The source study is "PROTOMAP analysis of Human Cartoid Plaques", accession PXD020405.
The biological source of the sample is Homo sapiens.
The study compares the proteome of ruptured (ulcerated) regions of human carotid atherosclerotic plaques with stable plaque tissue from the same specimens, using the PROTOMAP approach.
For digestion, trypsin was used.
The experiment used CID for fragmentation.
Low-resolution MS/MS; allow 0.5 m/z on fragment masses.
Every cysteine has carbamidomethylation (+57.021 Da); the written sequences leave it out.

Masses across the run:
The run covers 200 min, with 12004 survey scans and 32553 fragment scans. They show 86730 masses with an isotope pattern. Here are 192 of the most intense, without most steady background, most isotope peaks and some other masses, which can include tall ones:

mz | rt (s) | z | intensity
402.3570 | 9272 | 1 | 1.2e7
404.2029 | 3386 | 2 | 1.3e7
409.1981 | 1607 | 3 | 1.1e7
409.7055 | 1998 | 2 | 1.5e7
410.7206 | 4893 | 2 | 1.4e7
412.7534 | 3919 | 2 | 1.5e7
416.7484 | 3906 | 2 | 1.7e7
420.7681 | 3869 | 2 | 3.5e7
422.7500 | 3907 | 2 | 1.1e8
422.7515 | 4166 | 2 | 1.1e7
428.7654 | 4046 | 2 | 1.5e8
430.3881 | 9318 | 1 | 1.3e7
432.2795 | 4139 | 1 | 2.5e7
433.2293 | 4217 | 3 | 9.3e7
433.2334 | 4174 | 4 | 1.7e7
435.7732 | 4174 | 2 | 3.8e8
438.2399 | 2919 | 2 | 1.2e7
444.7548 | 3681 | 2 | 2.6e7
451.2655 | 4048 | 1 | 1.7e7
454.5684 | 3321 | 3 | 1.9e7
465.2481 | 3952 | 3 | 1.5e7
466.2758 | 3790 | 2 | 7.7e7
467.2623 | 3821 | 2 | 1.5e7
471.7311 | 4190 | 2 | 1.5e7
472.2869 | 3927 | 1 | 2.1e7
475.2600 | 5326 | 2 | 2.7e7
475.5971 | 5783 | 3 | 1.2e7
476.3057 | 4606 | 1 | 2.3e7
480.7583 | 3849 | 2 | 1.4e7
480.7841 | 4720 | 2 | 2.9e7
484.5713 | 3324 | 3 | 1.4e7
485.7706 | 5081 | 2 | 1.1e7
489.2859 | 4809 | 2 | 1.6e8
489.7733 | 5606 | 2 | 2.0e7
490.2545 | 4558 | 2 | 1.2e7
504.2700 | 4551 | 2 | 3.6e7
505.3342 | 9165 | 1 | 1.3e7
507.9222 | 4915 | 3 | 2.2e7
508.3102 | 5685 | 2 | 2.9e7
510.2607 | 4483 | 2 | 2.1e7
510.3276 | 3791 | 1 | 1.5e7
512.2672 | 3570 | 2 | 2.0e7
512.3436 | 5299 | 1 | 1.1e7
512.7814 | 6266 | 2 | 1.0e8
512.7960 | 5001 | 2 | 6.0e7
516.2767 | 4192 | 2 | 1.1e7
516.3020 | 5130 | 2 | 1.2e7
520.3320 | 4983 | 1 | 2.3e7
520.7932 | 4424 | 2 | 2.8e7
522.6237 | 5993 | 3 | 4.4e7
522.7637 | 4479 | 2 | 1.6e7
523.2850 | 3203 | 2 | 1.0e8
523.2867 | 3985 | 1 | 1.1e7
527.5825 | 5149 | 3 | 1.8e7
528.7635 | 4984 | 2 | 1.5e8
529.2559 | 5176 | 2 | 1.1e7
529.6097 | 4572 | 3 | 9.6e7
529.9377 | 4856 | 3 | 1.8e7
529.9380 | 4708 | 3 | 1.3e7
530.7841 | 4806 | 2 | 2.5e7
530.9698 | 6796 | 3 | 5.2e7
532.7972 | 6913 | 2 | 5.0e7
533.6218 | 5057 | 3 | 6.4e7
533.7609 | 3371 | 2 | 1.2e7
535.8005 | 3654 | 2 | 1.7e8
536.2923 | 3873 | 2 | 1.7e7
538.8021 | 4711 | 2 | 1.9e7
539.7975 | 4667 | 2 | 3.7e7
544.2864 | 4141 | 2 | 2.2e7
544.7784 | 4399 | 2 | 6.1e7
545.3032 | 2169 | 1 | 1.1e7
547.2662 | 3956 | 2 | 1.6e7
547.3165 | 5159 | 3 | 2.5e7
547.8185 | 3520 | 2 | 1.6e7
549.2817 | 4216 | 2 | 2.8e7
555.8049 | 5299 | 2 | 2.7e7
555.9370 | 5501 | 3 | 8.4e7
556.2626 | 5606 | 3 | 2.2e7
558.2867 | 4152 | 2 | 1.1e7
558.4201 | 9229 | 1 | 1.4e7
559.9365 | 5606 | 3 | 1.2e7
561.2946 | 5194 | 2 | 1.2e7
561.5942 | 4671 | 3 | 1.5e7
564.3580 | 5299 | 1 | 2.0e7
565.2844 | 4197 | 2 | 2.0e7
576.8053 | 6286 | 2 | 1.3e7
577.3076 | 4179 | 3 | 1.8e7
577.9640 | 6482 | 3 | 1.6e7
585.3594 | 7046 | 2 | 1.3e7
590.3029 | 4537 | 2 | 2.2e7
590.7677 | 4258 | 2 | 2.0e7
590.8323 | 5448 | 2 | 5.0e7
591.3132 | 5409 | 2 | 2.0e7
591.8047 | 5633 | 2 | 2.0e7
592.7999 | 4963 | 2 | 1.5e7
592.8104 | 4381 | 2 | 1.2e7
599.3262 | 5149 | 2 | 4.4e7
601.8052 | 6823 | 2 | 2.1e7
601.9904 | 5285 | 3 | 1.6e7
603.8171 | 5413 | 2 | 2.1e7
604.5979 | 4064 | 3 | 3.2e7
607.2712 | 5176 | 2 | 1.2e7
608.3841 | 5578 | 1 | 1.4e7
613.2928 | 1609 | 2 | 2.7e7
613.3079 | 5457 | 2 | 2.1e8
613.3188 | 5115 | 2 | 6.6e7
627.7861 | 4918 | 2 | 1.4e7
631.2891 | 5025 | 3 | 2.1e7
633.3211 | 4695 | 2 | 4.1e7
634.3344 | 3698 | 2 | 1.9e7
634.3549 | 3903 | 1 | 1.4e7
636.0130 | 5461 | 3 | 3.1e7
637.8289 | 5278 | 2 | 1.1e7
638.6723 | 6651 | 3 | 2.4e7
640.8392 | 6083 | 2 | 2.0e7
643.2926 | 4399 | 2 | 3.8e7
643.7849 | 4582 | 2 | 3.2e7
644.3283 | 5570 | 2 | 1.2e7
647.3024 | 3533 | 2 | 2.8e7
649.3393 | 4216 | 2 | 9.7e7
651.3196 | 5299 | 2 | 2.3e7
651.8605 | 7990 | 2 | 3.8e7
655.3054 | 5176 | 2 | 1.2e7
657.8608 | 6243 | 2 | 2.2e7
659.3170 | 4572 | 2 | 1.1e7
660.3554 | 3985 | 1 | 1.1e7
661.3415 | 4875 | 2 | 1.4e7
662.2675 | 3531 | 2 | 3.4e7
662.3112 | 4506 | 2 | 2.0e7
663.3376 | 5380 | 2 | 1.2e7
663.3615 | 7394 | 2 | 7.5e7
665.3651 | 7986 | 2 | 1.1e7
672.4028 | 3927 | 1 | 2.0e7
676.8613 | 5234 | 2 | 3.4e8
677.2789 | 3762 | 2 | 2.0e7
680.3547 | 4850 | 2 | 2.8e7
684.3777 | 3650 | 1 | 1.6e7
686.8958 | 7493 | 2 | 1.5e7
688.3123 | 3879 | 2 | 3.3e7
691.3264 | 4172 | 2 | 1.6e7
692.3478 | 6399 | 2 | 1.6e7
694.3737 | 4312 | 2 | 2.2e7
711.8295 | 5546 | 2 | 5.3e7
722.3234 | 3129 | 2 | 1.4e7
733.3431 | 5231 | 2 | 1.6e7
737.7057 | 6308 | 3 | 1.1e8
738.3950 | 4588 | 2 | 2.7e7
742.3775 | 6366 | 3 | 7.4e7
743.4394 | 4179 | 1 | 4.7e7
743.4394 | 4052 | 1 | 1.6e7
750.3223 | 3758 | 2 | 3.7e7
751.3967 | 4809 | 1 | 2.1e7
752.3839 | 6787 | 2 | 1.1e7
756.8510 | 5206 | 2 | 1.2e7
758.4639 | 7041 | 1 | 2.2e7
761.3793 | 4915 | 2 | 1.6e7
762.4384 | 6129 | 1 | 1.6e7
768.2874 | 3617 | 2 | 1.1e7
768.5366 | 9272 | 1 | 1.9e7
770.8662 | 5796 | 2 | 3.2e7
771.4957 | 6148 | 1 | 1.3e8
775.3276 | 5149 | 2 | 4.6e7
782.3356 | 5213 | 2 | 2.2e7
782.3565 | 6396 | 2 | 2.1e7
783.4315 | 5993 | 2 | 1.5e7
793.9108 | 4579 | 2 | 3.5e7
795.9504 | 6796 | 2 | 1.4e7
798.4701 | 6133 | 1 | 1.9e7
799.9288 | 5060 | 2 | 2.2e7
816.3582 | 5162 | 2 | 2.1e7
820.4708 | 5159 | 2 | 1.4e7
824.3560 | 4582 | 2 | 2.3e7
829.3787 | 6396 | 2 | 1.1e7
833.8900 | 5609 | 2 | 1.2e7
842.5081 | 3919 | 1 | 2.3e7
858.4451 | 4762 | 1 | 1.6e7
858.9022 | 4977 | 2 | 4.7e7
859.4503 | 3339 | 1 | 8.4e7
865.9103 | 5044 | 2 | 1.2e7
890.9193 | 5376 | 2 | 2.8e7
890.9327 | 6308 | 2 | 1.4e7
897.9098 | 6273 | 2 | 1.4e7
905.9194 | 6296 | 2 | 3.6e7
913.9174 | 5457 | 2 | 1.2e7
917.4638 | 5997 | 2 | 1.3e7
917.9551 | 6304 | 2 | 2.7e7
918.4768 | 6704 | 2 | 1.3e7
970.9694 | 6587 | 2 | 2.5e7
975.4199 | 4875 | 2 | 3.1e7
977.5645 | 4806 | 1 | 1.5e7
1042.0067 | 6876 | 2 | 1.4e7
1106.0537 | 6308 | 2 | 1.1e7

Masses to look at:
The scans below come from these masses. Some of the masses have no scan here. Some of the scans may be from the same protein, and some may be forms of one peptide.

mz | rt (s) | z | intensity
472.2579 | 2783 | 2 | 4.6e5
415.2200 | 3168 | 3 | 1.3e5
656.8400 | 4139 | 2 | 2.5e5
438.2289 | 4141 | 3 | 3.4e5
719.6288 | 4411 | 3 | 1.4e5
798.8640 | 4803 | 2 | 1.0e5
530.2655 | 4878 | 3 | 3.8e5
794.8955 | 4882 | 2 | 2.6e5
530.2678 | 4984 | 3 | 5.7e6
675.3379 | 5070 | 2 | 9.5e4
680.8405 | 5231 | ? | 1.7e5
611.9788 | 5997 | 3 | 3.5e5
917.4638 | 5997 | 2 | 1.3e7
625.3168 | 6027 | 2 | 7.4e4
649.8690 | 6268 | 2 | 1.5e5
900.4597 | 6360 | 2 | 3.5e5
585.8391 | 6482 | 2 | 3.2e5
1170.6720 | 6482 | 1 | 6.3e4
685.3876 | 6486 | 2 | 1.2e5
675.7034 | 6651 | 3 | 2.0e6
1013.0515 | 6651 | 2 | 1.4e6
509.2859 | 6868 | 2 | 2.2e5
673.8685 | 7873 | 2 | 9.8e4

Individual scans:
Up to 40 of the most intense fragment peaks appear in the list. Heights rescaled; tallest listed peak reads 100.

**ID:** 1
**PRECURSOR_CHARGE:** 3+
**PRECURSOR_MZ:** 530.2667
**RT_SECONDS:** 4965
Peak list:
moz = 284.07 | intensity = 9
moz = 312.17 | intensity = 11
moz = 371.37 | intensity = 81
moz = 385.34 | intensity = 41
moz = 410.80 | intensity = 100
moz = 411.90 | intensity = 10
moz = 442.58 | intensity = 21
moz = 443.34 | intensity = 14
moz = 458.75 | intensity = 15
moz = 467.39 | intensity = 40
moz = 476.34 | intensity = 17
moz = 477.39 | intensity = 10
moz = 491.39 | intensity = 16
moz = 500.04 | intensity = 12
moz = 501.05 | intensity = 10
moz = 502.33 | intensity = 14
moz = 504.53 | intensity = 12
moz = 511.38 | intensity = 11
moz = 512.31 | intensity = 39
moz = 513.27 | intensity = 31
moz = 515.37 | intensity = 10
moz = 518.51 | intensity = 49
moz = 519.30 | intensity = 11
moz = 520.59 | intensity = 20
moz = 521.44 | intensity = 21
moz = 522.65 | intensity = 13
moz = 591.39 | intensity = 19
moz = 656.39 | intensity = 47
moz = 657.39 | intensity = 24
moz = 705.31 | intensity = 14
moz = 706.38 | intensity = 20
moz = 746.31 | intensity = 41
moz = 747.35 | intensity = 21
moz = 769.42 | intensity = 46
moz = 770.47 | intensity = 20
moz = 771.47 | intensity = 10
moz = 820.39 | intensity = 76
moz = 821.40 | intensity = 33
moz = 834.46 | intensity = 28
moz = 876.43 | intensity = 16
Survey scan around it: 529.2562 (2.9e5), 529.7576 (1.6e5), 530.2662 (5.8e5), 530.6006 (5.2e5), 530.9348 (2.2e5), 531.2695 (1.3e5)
Sequence: LESM[Oxidation]EVDLSPSPIR 0.85 or something else 0.15
From: Probable E3 SUMO-protein ligase RNF212 (RNF212, Q495C1)
Interpreted peaks: [(656.39, "y(6)"), (769.42, "y(7)"), (705.31, "b(6)"), (820.39, "b(7)"), (410.80, "b(7)²⁺"), (467.39, "b(8)²⁺"), (312.17, "b(3)-H2O"), (385.34, "y(3) or y(7)²⁺"), (657.39, "y(6) isotope"), (770.47, "y(7) isotope"), (821.40, "b(7) isotope")]

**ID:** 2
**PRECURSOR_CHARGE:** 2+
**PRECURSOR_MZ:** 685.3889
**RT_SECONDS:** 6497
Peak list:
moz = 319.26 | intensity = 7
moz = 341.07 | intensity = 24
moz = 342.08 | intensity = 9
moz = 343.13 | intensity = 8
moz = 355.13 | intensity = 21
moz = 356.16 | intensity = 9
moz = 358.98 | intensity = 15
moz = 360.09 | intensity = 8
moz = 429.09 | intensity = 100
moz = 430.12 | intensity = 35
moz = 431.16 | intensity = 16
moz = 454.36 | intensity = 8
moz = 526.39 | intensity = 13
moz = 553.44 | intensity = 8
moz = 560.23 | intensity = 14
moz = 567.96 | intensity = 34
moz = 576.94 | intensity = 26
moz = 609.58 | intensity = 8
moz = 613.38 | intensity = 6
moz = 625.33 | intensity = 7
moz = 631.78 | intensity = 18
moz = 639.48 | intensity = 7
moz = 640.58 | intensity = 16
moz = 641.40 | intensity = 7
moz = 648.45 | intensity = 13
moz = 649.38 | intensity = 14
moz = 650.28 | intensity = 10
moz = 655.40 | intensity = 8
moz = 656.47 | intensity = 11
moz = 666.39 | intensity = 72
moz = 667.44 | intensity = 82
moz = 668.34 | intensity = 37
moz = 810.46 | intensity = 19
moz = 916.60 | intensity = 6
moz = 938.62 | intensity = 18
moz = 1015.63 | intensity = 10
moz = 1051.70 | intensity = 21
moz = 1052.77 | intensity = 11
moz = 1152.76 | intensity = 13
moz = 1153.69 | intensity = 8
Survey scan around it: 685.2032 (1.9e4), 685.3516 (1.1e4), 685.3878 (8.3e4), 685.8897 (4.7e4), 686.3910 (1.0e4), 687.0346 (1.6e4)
Sequence: IIGAVDQIQLTQA 0.99
From: Caveolae-associated protein 1 (CAVIN1, Q6NZI2)
Interpreted peaks: [(319.26, "y(3)"), (560.23, "y(5)"), (916.60, "y(8)"), (1015.63, "y(9)"), (454.36, "b(5)"), (810.46, "b(8)"), (938.62, "b(9)"), (1051.70, "b(10)"), (1152.76, "b(11)"), (655.40, "y(6)-H2O"), (656.47, "y(6)-NH3"), (1052.77, "b(10) isotope"), (1153.69, "b(11) isotope")]

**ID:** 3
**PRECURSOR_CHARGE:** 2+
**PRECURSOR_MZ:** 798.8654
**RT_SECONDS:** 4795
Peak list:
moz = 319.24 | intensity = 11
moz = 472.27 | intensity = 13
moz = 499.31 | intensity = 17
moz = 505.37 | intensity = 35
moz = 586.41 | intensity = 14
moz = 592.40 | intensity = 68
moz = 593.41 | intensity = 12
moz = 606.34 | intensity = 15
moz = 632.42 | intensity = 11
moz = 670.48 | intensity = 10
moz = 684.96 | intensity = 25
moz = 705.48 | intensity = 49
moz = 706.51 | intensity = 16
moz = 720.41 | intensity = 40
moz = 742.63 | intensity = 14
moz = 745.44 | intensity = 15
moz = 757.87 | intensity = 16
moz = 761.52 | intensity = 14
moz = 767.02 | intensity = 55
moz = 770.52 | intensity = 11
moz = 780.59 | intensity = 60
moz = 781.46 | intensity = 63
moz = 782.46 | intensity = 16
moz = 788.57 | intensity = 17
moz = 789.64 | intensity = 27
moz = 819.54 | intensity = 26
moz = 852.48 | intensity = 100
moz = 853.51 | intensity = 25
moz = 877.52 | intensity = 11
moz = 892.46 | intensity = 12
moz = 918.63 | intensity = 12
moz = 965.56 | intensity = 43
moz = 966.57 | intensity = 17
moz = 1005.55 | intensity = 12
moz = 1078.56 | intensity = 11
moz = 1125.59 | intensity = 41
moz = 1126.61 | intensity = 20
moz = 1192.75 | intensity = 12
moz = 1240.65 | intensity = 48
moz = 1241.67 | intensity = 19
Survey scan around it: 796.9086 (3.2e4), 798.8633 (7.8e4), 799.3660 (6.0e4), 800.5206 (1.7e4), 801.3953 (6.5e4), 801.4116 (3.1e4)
Sequence: LDGADCIM[Oxidation]LSGETAK 0.99
From: Pyruvate kinase PKM (PKM, P14618) (or a close relative)
Interpreted peaks: [(319.24, "y(3)"), (505.37, "y(5)"), (592.40, "y(6)"), (705.48, "y(7)"), (852.48, "y(8)"), (965.56, "y(9)"), (1125.59, "y(10)"), (1240.65, "y(11)"), (684.96, "y(13)²⁺"), (742.63, "y(14)²⁺"), (472.27, "b(5)"), (632.42, "b(6)"), (745.44, "b(7)"), (892.46, "b(8)"), (1005.55, "b(9)"), (593.41, "y(6) isotope"), (706.51, "y(7) isotope"), (853.51, "y(8) isotope"), (966.57, "y(9) isotope"), (1126.61, "y(10) isotope"), (1241.67, "y(11) isotope")]

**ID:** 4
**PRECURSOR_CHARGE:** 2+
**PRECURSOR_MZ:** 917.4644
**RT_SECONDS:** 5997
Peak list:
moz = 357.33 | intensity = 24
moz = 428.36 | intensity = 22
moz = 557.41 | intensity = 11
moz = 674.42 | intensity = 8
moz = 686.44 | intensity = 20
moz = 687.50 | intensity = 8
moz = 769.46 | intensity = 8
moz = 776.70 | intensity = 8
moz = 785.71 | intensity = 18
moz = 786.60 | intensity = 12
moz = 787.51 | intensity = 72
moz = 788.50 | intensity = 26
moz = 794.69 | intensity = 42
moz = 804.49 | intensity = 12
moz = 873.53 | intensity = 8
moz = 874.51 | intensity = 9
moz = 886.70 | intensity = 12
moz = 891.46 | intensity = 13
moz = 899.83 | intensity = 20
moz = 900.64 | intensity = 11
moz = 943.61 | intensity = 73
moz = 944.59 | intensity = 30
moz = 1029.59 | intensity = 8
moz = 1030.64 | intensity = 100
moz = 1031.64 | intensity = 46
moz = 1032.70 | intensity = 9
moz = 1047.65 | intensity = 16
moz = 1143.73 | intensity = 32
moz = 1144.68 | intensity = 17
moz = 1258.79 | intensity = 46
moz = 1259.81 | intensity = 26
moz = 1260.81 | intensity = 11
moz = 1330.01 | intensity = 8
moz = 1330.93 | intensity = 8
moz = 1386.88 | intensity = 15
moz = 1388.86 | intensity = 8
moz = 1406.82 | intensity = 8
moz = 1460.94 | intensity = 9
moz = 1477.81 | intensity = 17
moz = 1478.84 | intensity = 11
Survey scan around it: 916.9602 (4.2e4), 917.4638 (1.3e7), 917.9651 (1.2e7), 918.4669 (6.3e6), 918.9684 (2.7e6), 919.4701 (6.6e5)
Sequence: VFSNGADLSGVTEEAPLK 0.99
From: Alpha-1-antitrypsin (SERPINA1, P01009)
Interpreted peaks: [(357.33, "y(3)"), (428.36, "y(4)"), (557.41, "y(5)"), (686.44, "y(6)"), (787.51, "y(7)"), (886.70, "y(8)"), (943.61, "y(9)"), (1030.64, "y(10)"), (1143.73, "y(11)"), (1258.79, "y(12)"), (1386.88, "y(14)"), (794.69, "y(16)²⁺"), (804.49, "b(8)"), (891.46, "b(9)"), (1047.65, "b(11)"), (1406.82, "b(14)"), (1477.81, "b(15)"), (769.46, "y(7)-H2O"), (785.71, "y(16)-H2O²⁺"), (674.42, "b(7)-NH3"), (873.53, "b(9)-H2O"), (874.51, "b(9)-NH3"), (1029.59, "b(11)-H2O"), (1388.86, "b(14)-H2O"), (687.50, "y(6) isotope"), (788.50, "y(7) isotope"), (944.59, "y(9) isotope"), (1031.64, "y(10) isotope"), (1144.68, "y(11) isotope"), (1259.81, "y(12) isotope"), (1478.84, "b(15) isotope")]

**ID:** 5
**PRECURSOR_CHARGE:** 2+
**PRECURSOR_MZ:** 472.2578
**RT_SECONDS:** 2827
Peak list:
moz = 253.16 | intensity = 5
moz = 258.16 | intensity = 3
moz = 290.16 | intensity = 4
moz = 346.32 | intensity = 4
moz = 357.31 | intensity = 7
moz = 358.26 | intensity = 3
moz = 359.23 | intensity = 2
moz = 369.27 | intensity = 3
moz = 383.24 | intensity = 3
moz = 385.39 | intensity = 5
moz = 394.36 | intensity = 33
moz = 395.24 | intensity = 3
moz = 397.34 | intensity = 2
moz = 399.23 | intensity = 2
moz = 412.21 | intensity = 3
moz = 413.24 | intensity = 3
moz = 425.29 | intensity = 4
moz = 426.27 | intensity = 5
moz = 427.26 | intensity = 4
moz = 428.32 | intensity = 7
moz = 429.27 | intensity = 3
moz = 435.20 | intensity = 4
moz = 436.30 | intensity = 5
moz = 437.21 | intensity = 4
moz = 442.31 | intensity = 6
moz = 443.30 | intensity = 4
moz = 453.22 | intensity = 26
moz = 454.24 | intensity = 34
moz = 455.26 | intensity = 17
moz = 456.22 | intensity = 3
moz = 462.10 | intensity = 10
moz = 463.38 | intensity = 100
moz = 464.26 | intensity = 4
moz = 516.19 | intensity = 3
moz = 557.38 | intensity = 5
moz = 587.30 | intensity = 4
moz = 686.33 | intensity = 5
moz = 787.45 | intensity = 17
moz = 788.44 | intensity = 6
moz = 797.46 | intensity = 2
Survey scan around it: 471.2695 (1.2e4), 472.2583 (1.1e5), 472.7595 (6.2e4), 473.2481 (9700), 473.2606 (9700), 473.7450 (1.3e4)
Compared with scan 4, the neutral mass is about 890.41 Da lighter. Shared peaks include that scan's y(3), y(4), y(5), y(6) and y(7). Shifted by that mass: that scan's b(14) to 516.19 (b(5) here), b(15) to 587.30 (b(6) here).
Sequence: GVTEEAPLK 0.99
From: Alpha-1-antitrypsin (SERPINA1, P01009)
Interpreted peaks: [(357.31, "y(3)"), (428.32, "y(4)"), (557.38, "y(5)"), (686.33, "y(6)"), (787.45, "y(7)"), (394.36, "y(7)²⁺"), (258.16, "b(3)"), (516.19, "b(5)"), (587.30, "b(6)"), (797.46, "b(8)"), (369.27, "b(4)-H2O"), (463.38, "precursor-H2O²⁺"), (788.44, "y(7) isotope")]

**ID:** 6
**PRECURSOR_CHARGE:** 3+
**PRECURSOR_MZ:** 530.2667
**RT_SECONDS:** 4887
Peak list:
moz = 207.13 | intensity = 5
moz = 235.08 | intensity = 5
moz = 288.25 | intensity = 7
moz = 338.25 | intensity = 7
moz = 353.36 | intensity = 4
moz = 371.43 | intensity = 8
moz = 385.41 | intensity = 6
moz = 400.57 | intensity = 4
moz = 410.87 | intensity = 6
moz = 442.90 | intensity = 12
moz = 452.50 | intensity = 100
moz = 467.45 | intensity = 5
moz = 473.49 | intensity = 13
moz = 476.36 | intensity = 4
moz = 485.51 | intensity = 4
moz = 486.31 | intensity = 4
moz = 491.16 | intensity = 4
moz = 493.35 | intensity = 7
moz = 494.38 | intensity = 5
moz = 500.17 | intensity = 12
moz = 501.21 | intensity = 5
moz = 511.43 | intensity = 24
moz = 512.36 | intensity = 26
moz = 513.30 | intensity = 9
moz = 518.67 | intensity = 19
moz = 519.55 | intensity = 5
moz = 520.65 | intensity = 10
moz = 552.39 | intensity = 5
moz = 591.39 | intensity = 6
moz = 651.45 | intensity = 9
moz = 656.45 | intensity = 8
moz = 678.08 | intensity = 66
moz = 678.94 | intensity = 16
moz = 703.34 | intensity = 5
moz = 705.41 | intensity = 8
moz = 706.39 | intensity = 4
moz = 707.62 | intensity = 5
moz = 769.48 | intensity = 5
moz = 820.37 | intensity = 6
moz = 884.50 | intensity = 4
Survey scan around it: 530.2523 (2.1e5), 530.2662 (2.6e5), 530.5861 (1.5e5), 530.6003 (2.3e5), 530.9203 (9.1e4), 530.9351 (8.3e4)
The same precursor as scan 1. Recurring here: scan 1's b(6), b(7), b(7)²⁺, b(8)²⁺, y(6) and y(7).
Sequence: LESM[Oxidation]EVDLSPSPIR 0.90
From: Probable E3 SUMO-protein ligase RNF212 (RNF212, Q495C1)
Interpreted peaks: [(288.25, "y(2)"), (656.45, "y(6)"), (769.48, "y(7)"), (884.50, "y(8)"), (442.90, "y(8)²⁺"), (705.41, "b(6)"), (820.37, "b(7)"), (410.87, "b(7)²⁺"), (467.45, "b(8)²⁺"), (651.45, "b(12)²⁺"), (552.39, "y(5)-NH3"), (706.39, "b(6) isotope")]

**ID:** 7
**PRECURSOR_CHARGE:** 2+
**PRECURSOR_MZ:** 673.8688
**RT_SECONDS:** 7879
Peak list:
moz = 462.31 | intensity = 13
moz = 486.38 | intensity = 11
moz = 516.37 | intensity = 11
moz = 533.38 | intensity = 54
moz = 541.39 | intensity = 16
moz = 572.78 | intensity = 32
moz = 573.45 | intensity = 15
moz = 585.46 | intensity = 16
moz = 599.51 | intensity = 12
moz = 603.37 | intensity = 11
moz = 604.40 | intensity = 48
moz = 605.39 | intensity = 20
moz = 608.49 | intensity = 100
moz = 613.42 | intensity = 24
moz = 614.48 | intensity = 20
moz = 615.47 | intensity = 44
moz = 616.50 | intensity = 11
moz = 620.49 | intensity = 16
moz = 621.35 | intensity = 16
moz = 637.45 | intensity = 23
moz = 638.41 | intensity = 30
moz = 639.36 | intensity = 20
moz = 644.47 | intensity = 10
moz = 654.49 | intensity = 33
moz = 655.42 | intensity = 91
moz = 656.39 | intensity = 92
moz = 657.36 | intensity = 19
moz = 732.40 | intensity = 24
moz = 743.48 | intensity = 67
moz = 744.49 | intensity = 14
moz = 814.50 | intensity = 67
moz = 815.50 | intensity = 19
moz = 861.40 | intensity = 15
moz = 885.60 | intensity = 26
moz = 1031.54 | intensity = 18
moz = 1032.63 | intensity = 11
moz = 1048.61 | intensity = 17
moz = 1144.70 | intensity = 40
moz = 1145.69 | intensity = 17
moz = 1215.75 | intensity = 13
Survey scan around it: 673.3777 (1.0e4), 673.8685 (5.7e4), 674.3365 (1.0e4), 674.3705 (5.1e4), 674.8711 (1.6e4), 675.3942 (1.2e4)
Sequence: GLQYAAQEGLLAL 0.99
From: Lipopolysaccharide-binding protein (LBP, P18428)
Interpreted peaks: [(486.38, "y(5)"), (615.47, "y(6)"), (743.48, "y(7)"), (814.50, "y(8)"), (885.60, "y(9)"), (1048.61, "y(10)"), (462.31, "b(4)"), (533.38, "b(5)"), (604.40, "b(6)"), (732.40, "b(7)"), (861.40, "b(8)"), (1031.54, "b(10)"), (1144.70, "b(11)"), (1215.75, "b(12)"), (516.37, "b(5)-NH3"), (605.39, "b(6) isotope"), (616.50, "y(6) isotope"), (744.49, "y(7) isotope"), (815.50, "y(8) isotope"), (1032.63, "b(10) isotope"), (1145.69, "b(11) isotope")]

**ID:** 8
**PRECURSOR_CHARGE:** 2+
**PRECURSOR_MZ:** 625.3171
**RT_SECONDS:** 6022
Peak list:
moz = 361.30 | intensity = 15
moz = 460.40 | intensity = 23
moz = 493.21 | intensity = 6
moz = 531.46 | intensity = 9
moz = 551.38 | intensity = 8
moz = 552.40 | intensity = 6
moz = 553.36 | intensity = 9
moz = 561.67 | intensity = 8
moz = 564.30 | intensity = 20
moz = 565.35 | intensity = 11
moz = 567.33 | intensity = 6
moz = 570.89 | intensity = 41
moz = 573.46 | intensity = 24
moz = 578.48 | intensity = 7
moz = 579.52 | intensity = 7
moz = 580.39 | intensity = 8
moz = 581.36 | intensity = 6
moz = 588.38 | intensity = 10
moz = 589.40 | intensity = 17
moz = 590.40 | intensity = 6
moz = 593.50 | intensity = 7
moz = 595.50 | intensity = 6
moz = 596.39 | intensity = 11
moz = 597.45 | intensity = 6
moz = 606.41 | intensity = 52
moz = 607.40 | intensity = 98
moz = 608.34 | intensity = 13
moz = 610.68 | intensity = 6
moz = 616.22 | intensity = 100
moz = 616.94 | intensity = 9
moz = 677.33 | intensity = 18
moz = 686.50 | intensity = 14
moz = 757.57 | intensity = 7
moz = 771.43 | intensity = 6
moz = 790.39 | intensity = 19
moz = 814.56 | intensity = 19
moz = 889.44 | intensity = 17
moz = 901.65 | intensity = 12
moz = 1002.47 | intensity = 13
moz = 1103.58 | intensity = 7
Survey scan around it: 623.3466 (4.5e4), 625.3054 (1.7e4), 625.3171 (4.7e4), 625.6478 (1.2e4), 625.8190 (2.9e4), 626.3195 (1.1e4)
Sequence: [Formyl]-CCSGAIIVLTK 0.90
From: Pyruvate kinase PKM (PKM, P14618)
Interpreted peaks: [(361.30, "y(3)"), (460.40, "y(4)"), (573.46, "y(5)"), (686.50, "y(6)"), (757.57, "y(7)"), (814.56, "y(8)"), (901.65, "y(9)"), (531.46, "y(10)²⁺"), (493.21, "b(4)"), (564.30, "b(5)"), (677.33, "b(6)"), (790.39, "b(7)"), (889.44, "b(8)"), (1002.47, "b(9)"), (1103.58, "b(10)"), (616.22, "precursor-H2O²⁺")]

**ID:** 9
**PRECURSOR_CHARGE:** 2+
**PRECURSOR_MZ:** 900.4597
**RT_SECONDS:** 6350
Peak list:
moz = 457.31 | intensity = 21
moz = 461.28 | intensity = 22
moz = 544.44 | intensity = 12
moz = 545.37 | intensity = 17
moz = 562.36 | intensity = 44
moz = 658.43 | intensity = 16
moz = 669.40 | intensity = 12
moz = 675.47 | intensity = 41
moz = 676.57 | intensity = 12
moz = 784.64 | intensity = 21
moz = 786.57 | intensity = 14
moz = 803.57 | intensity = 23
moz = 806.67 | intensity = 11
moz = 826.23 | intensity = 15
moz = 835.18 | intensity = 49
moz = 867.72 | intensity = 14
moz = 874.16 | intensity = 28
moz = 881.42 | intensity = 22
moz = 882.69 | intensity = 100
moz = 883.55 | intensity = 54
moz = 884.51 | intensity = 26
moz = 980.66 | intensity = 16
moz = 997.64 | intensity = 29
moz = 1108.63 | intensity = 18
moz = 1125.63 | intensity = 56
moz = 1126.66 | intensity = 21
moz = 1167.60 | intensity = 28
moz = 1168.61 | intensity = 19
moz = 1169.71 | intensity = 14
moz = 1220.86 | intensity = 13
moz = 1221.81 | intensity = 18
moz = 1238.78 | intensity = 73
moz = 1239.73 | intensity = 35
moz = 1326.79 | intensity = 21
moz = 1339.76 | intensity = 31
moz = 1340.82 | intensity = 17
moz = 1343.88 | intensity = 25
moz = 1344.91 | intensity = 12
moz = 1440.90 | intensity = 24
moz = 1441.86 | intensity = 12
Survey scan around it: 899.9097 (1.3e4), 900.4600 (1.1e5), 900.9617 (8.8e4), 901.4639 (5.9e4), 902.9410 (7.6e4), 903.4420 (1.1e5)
Sequence: TLNQPDSQLQLTTGNGL 0.99
From: Alpha-1-antitrypsin (SERPINA1, P01009)
Interpreted peaks: [(461.28, "y(5)"), (562.36, "y(6)"), (675.47, "y(7)"), (803.57, "y(8)"), (1343.88, "y(13)"), (457.31, "b(4)"), (669.40, "b(6)"), (884.51, "b(8)"), (997.64, "b(9)"), (1125.63, "b(10)"), (1238.78, "b(11)"), (1339.76, "b(12)"), (1440.90, "b(13)"), (544.44, "y(6)-H2O"), (545.37, "y(6)-NH3"), (658.43, "y(7)-NH3"), (786.57, "y(8)-NH3"), (1326.79, "y(13)-NH3"), (1108.63, "b(10)-NH3"), (676.57, "y(7) isotope"), (1126.66, "b(10) isotope"), (1239.73, "b(11) isotope"), (1340.82, "b(12) isotope"), (1344.91, "y(13) isotope"), (1441.86, "b(13) isotope")]

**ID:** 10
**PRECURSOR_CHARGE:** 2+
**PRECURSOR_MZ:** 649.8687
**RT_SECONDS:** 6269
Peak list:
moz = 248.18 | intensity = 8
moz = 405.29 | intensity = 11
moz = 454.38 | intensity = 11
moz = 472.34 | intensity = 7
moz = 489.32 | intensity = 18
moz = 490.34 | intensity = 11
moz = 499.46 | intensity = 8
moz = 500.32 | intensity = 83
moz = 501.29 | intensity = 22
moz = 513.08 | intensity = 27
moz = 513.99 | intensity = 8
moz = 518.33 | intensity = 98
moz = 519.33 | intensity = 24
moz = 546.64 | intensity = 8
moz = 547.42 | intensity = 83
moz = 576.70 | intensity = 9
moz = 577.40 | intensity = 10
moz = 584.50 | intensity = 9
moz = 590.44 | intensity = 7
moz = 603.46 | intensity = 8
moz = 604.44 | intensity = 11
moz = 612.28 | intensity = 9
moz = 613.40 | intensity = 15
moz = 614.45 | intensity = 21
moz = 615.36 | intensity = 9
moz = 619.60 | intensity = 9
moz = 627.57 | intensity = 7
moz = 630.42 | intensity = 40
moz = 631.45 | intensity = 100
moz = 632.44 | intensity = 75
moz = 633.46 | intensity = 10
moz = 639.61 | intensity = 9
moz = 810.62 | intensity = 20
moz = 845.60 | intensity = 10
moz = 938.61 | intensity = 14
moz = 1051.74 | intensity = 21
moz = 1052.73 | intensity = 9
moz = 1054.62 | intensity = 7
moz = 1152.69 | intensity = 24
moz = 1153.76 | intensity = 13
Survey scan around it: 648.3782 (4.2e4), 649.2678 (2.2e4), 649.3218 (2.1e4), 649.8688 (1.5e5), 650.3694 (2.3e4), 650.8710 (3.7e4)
Compared with scan 2, this peptide measures about 71.04 Da lighter. Shared peaks include scan 2's b(5), b(8), b(9), b(10) and b(11). Moved by the same mass: scan 2's y(3) to 248.18 (y(2) here), y(5) to 489.32 (y(4) here), y(8) to 845.60 (y(7) here).
Sequence: IIGAVDQIQLTQ 0.75 or something else 0.25
From: Caveolae-associated protein 1 (CAVIN1, Q6NZI2), if the peptide is right
Interpreted peaks: [(248.18, "y(2)"), (489.32, "y(4)"), (845.60, "y(7)"), (454.38, "b(5)"), (810.62, "b(8)"), (938.61, "b(9)"), (1051.74, "b(10)"), (1152.69, "b(11)"), (472.34, "y(4)-NH3"), (1054.62, "y(10)-H2O"), (1052.73, "b(10) isotope"), (1153.76, "b(11) isotope")]

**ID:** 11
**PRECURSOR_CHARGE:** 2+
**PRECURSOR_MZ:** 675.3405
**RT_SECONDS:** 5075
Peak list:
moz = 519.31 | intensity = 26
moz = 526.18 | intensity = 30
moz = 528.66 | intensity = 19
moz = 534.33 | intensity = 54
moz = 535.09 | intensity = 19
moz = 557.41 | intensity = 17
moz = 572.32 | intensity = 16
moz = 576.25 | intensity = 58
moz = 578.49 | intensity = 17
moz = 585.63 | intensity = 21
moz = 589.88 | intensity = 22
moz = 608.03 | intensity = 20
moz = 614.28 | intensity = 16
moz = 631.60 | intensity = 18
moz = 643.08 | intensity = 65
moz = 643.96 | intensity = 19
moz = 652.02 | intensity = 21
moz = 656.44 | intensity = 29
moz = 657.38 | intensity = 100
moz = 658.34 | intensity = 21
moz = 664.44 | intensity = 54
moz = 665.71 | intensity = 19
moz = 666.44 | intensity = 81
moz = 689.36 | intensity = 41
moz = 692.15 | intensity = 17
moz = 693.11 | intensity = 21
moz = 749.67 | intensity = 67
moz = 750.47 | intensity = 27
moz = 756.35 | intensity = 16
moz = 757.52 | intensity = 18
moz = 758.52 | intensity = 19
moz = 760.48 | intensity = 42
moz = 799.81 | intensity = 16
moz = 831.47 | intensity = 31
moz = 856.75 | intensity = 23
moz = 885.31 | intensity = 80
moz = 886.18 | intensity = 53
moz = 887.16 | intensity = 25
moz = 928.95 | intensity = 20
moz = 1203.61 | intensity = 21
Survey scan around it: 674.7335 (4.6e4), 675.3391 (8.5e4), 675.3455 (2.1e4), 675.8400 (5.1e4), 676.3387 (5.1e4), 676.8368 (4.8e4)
Sequence: EHVDRHGCIVK 0.90
From: Potassium voltage-gated channel subfamily KQT member 2 (KCNQ2, O43526)
Interpreted peaks: [(519.31, "y(4)"), (576.25, "y(5)"), (831.47, "b(7)"), (1203.61, "b(10)"), (756.35, "b(6)-H2O"), (666.44, "precursor-H2O²⁺")]

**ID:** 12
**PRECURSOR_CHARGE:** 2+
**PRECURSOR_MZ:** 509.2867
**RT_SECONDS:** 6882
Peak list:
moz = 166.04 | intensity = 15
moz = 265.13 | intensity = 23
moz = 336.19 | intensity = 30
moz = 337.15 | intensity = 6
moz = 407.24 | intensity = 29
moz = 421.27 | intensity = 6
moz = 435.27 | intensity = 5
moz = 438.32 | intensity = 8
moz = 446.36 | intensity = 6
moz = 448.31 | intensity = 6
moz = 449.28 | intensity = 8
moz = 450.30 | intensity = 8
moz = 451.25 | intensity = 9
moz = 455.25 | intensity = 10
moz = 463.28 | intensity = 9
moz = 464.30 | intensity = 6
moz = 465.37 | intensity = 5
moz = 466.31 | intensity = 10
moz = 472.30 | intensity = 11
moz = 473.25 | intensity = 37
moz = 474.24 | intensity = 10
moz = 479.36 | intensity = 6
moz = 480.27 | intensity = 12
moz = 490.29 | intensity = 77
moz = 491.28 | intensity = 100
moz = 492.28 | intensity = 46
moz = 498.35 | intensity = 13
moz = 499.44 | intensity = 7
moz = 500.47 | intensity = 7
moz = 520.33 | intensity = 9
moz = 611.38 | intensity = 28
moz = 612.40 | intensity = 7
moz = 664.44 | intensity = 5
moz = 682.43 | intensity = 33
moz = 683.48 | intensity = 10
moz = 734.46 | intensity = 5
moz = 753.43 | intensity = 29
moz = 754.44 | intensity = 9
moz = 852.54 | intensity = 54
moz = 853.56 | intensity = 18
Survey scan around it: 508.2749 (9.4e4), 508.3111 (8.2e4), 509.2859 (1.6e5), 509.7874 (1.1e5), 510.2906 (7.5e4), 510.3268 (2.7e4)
Sequence: SPVTLLAAVM[Oxidation] 0.99
From: Lipopolysaccharide-binding protein (LBP, P18428)
Interpreted peaks: [(166.04, "y(1)"), (265.13, "y(2)"), (336.19, "y(3)"), (407.24, "y(4)"), (520.33, "y(5)"), (734.46, "y(7)"), (498.35, "b(5)"), (611.38, "b(6)"), (682.43, "b(7)"), (753.43, "b(8)"), (852.54, "b(9)"), (480.27, "b(5)-H2O"), (664.44, "b(7)-H2O"), (500.47, "precursor-H2O²⁺"), (612.40, "b(6) isotope"), (683.48, "b(7) isotope"), (754.44, "b(8) isotope"), (853.56, "b(9) isotope")]

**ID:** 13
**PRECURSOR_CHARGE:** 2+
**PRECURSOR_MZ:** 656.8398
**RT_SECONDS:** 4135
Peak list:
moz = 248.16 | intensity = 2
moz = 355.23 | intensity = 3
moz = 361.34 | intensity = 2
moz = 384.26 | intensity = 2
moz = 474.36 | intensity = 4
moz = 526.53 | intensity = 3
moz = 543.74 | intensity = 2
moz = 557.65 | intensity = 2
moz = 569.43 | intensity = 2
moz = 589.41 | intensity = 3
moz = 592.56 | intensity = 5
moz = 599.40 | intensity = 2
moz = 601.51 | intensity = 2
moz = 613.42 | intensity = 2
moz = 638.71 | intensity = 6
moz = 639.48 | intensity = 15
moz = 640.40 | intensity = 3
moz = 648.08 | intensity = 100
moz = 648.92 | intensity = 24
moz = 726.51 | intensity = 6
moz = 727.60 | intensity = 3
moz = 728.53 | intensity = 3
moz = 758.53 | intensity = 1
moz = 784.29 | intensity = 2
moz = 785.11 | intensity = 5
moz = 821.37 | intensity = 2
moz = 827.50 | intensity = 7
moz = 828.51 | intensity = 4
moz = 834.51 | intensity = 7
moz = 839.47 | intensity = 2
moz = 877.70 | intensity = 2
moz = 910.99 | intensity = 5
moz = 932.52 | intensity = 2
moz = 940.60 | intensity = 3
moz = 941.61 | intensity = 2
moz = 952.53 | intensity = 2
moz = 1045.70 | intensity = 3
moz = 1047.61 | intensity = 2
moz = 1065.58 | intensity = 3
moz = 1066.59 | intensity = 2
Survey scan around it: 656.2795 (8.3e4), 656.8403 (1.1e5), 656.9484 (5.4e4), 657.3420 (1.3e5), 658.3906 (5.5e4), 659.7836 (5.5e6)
Sequence: ENELTHDIITK 0.99
From: Alpha-1-antitrypsin (SERPINA1, P01009)
Interpreted peaks: [(248.16, "y(2)"), (361.34, "y(3)"), (474.36, "y(4)"), (589.41, "y(5)"), (726.51, "y(6)"), (827.50, "y(7)"), (940.60, "y(8)"), (592.56, "y(10)²⁺"), (839.47, "b(7)"), (952.53, "b(8)"), (1065.58, "b(9)"), (355.23, "b(3)-H2O"), (821.37, "b(7)-H2O"), (1047.61, "b(9)-H2O"), (648.08, "precursor-H2O²⁺"), (727.60, "y(6) isotope"), (828.51, "y(7) isotope"), (941.61, "y(8) isotope"), (1066.59, "b(9) isotope")]

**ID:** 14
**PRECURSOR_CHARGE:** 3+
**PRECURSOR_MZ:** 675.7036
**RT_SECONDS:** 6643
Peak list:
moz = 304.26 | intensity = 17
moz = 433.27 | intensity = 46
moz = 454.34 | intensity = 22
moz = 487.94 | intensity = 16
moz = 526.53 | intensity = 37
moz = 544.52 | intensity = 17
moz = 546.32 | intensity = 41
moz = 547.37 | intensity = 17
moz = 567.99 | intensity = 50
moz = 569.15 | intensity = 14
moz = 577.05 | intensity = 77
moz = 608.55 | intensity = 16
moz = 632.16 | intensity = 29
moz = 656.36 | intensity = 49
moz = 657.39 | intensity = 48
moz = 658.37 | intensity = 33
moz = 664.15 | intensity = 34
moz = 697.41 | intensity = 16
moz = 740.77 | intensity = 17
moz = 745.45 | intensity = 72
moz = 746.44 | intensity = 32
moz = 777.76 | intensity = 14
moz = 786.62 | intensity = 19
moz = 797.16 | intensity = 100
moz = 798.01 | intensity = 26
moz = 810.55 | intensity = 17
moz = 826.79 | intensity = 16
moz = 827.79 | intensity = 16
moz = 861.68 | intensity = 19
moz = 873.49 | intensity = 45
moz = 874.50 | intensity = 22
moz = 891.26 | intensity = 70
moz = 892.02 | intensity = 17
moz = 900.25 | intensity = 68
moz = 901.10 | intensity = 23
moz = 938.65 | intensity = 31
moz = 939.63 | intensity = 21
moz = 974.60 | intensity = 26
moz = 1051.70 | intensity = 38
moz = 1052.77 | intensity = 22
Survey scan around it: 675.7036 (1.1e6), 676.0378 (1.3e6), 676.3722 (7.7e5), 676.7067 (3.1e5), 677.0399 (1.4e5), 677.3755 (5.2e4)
Compared with scan 2, this peptide measures about 655.33 Da heavier. The peaks in common include that scan's b(5), b(8), b(9) and b(10). Moved by the same mass: scan 2's y(3) to 974.60 (y(8) here).
Sequence: IIGAVDQIQLTQAQLEER 0.99
From: Caveolae-associated protein 1 (CAVIN1, Q6NZI2)
Interpreted peaks: [(304.26, "y(2)"), (433.27, "y(3)"), (546.32, "y(4)"), (745.45, "y(6)"), (873.49, "y(7)"), (974.60, "y(8)"), (487.94, "y(8)²⁺"), (544.52, "y(9)²⁺"), (608.55, "y(10)²⁺"), (786.62, "y(13)²⁺"), (900.25, "y(16)²⁺"), (454.34, "b(5)"), (697.41, "b(7)"), (810.55, "b(8)"), (938.65, "b(9)"), (1051.70, "b(10)"), (526.53, "b(10)²⁺"), (577.05, "b(11)²⁺"), (740.77, "b(14)²⁺"), (797.16, "b(15)²⁺"), (861.68, "b(16)²⁺"), (567.99, "b(11)-H2O²⁺"), (632.16, "b(12)-H2O²⁺"), (547.37, "y(4) isotope"), (746.44, "y(6) isotope"), (874.50, "y(7) isotope"), (939.63, "b(9) isotope"), (1052.77, "b(10) isotope")]

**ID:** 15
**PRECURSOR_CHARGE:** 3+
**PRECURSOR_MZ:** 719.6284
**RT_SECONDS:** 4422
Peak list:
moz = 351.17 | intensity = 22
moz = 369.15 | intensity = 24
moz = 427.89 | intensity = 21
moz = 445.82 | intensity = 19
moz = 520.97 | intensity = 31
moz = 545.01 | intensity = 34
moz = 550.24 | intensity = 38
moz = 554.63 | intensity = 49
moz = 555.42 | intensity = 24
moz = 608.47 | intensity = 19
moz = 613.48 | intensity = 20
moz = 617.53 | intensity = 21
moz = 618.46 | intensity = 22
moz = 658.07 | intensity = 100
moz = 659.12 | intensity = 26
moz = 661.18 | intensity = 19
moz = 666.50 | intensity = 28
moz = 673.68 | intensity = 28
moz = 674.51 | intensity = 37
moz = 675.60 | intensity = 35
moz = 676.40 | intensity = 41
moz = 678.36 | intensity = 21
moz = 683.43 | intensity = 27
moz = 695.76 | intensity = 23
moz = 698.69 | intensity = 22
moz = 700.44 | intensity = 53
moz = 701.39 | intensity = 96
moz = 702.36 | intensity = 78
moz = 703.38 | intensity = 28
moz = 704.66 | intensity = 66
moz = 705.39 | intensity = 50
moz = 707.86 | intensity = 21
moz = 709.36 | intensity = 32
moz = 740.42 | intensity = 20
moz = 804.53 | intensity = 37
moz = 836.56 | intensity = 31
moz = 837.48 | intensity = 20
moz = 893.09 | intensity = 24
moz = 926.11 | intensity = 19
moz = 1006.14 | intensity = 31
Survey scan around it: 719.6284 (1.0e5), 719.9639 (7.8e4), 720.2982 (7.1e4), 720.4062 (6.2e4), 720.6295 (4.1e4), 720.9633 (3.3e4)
Sequence: AGDELTKM[Oxidation]EDEDEQGWCK 0.90
From: Protein kinase C and casein kinase substrate in neurons protein 2 (PACSIN2, Q9UNF0)
Interpreted peaks: [(550.24, "y(4)"), (678.36, "y(5)"), (836.56, "y(13)²⁺"), (893.09, "y(14)²⁺"), (618.46, "b(11)²⁺"), (740.42, "b(13)²⁺"), (804.53, "b(14)²⁺"), (926.11, "b(16)²⁺"), (1006.14, "b(17)²⁺"), (661.18, "y(5)-NH3")]

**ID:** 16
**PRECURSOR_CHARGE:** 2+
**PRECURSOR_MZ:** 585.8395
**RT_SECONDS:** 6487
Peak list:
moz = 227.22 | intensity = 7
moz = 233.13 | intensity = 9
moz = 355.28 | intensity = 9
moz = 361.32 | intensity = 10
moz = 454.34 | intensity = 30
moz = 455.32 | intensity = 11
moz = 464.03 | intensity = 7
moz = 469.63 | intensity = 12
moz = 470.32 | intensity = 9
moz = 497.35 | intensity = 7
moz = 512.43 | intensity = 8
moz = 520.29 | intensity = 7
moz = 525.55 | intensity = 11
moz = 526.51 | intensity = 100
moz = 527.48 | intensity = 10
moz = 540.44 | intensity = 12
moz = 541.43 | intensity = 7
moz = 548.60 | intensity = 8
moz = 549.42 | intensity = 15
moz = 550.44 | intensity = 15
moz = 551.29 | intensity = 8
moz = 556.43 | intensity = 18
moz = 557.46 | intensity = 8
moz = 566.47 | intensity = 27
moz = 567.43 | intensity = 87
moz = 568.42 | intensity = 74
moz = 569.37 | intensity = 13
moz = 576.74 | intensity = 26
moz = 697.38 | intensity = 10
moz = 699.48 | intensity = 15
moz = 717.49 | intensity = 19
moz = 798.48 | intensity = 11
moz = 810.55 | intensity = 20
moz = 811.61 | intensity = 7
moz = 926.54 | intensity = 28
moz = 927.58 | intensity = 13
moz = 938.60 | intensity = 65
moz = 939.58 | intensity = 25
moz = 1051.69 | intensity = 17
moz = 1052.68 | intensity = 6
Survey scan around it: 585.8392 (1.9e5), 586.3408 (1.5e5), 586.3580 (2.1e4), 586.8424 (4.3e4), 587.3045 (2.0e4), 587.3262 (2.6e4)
Compared with scan 2, this peptide measures about 199.10 Da lighter. Recurring here: that scan's b(5), b(8), b(9) and b(10). Shifted by that mass: that scan's y(5) to 361.32 (y(3) here), y(8) to 717.49 (y(6) here).
Sequence: IIGAVDQIQLT 0.99
From: Caveolae-associated protein 1 (CAVIN1, Q6NZI2)
Interpreted peaks: [(233.13, "y(2)"), (361.32, "y(3)"), (717.49, "y(6)"), (227.22, "b(2)"), (355.28, "b(4)"), (454.34, "b(5)"), (697.38, "b(7)"), (810.55, "b(8)"), (938.60, "b(9)"), (1051.69, "b(10)"), (699.48, "y(6)-H2O"), (798.48, "y(7)-H2O"), (926.54, "y(9)-H2O"), (576.74, "precursor-H2O²⁺"), (455.32, "b(5) isotope"), (811.61, "b(8) isotope"), (939.58, "b(9) isotope"), (1052.68, "b(10) isotope")]

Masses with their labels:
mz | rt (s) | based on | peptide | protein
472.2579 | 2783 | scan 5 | GVTEEAPLK | SERPINA1
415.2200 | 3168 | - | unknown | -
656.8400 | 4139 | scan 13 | ENELTHDIITK | SERPINA1
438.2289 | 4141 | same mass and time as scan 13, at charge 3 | ENELTHDIITK | SERPINA1
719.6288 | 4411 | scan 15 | AGDELTKM[Oxidation]EDEDEQGWCK | PACSIN2
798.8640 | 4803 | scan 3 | LDGADCIM[Oxidation]LSGETAK | PKM (or a close relative)
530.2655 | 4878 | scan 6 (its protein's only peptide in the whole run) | LESM[Oxidation]EVDLSPSPIR | RNF212 (rests on one peptide)
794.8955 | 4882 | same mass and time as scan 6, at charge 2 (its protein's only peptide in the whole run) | LESM[Oxidation]EVDLSPSPIR | RNF212 (rests on one peptide)
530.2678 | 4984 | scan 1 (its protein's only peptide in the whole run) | LESM[Oxidation]EVDLSPSPIR | RNF212 (rests on one peptide)
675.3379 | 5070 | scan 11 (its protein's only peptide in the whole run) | EHVDRHGCIVK | KCNQ2 (rests on one peptide)
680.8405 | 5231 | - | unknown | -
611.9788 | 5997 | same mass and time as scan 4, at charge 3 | VFSNGADLSGVTEEAPLK | SERPINA1
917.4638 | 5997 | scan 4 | VFSNGADLSGVTEEAPLK | SERPINA1
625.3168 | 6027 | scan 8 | [Formyl]-CCSGAIIVLTK | PKM
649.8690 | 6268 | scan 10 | IIGAVDQIQLTQ (uncertain) | CAVIN1, if the peptide is right
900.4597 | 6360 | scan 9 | TLNQPDSQLQLTTGNGL | SERPINA1
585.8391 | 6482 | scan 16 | IIGAVDQIQLT | CAVIN1
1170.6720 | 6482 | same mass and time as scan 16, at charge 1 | IIGAVDQIQLT | CAVIN1
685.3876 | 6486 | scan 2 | IIGAVDQIQLTQA | CAVIN1
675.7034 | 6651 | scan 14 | IIGAVDQIQLTQAQLEER | CAVIN1
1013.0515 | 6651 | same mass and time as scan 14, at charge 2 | IIGAVDQIQLTQAQLEER | CAVIN1
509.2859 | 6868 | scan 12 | SPVTLLAAVM[Oxidation] | LBP
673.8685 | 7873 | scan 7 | GLQYAAQEGLLAL | LBP

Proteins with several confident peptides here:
- Scans 2, 14 and 16: 3 peptides of Caveolae-associated protein 1 (CAVIN1, Q6NZI2). These scans cover residues 61-78 of its 390 residues. Scan 10 may belong here too.
- Scans 3 and 8: 2 peptides of Pyruvate kinase PKM (PKM, P14618). These scans cover residues 353-367 and 423-433 of its 531 residues. 1 of the peptides could also come from a close relative.
- Scans 4, 5, 9 and 13: 4 peptides of Alpha-1-antitrypsin (SERPINA1, P01009). These scans cover residues 126-142, 288-298 and 335-352 of its 418 residues.
- Scans 7 and 12: 2 peptides of Lipopolysaccharide-binding protein (LBP, P18428). These scans cover residues 38-50 and 258-267 of its 481 residues.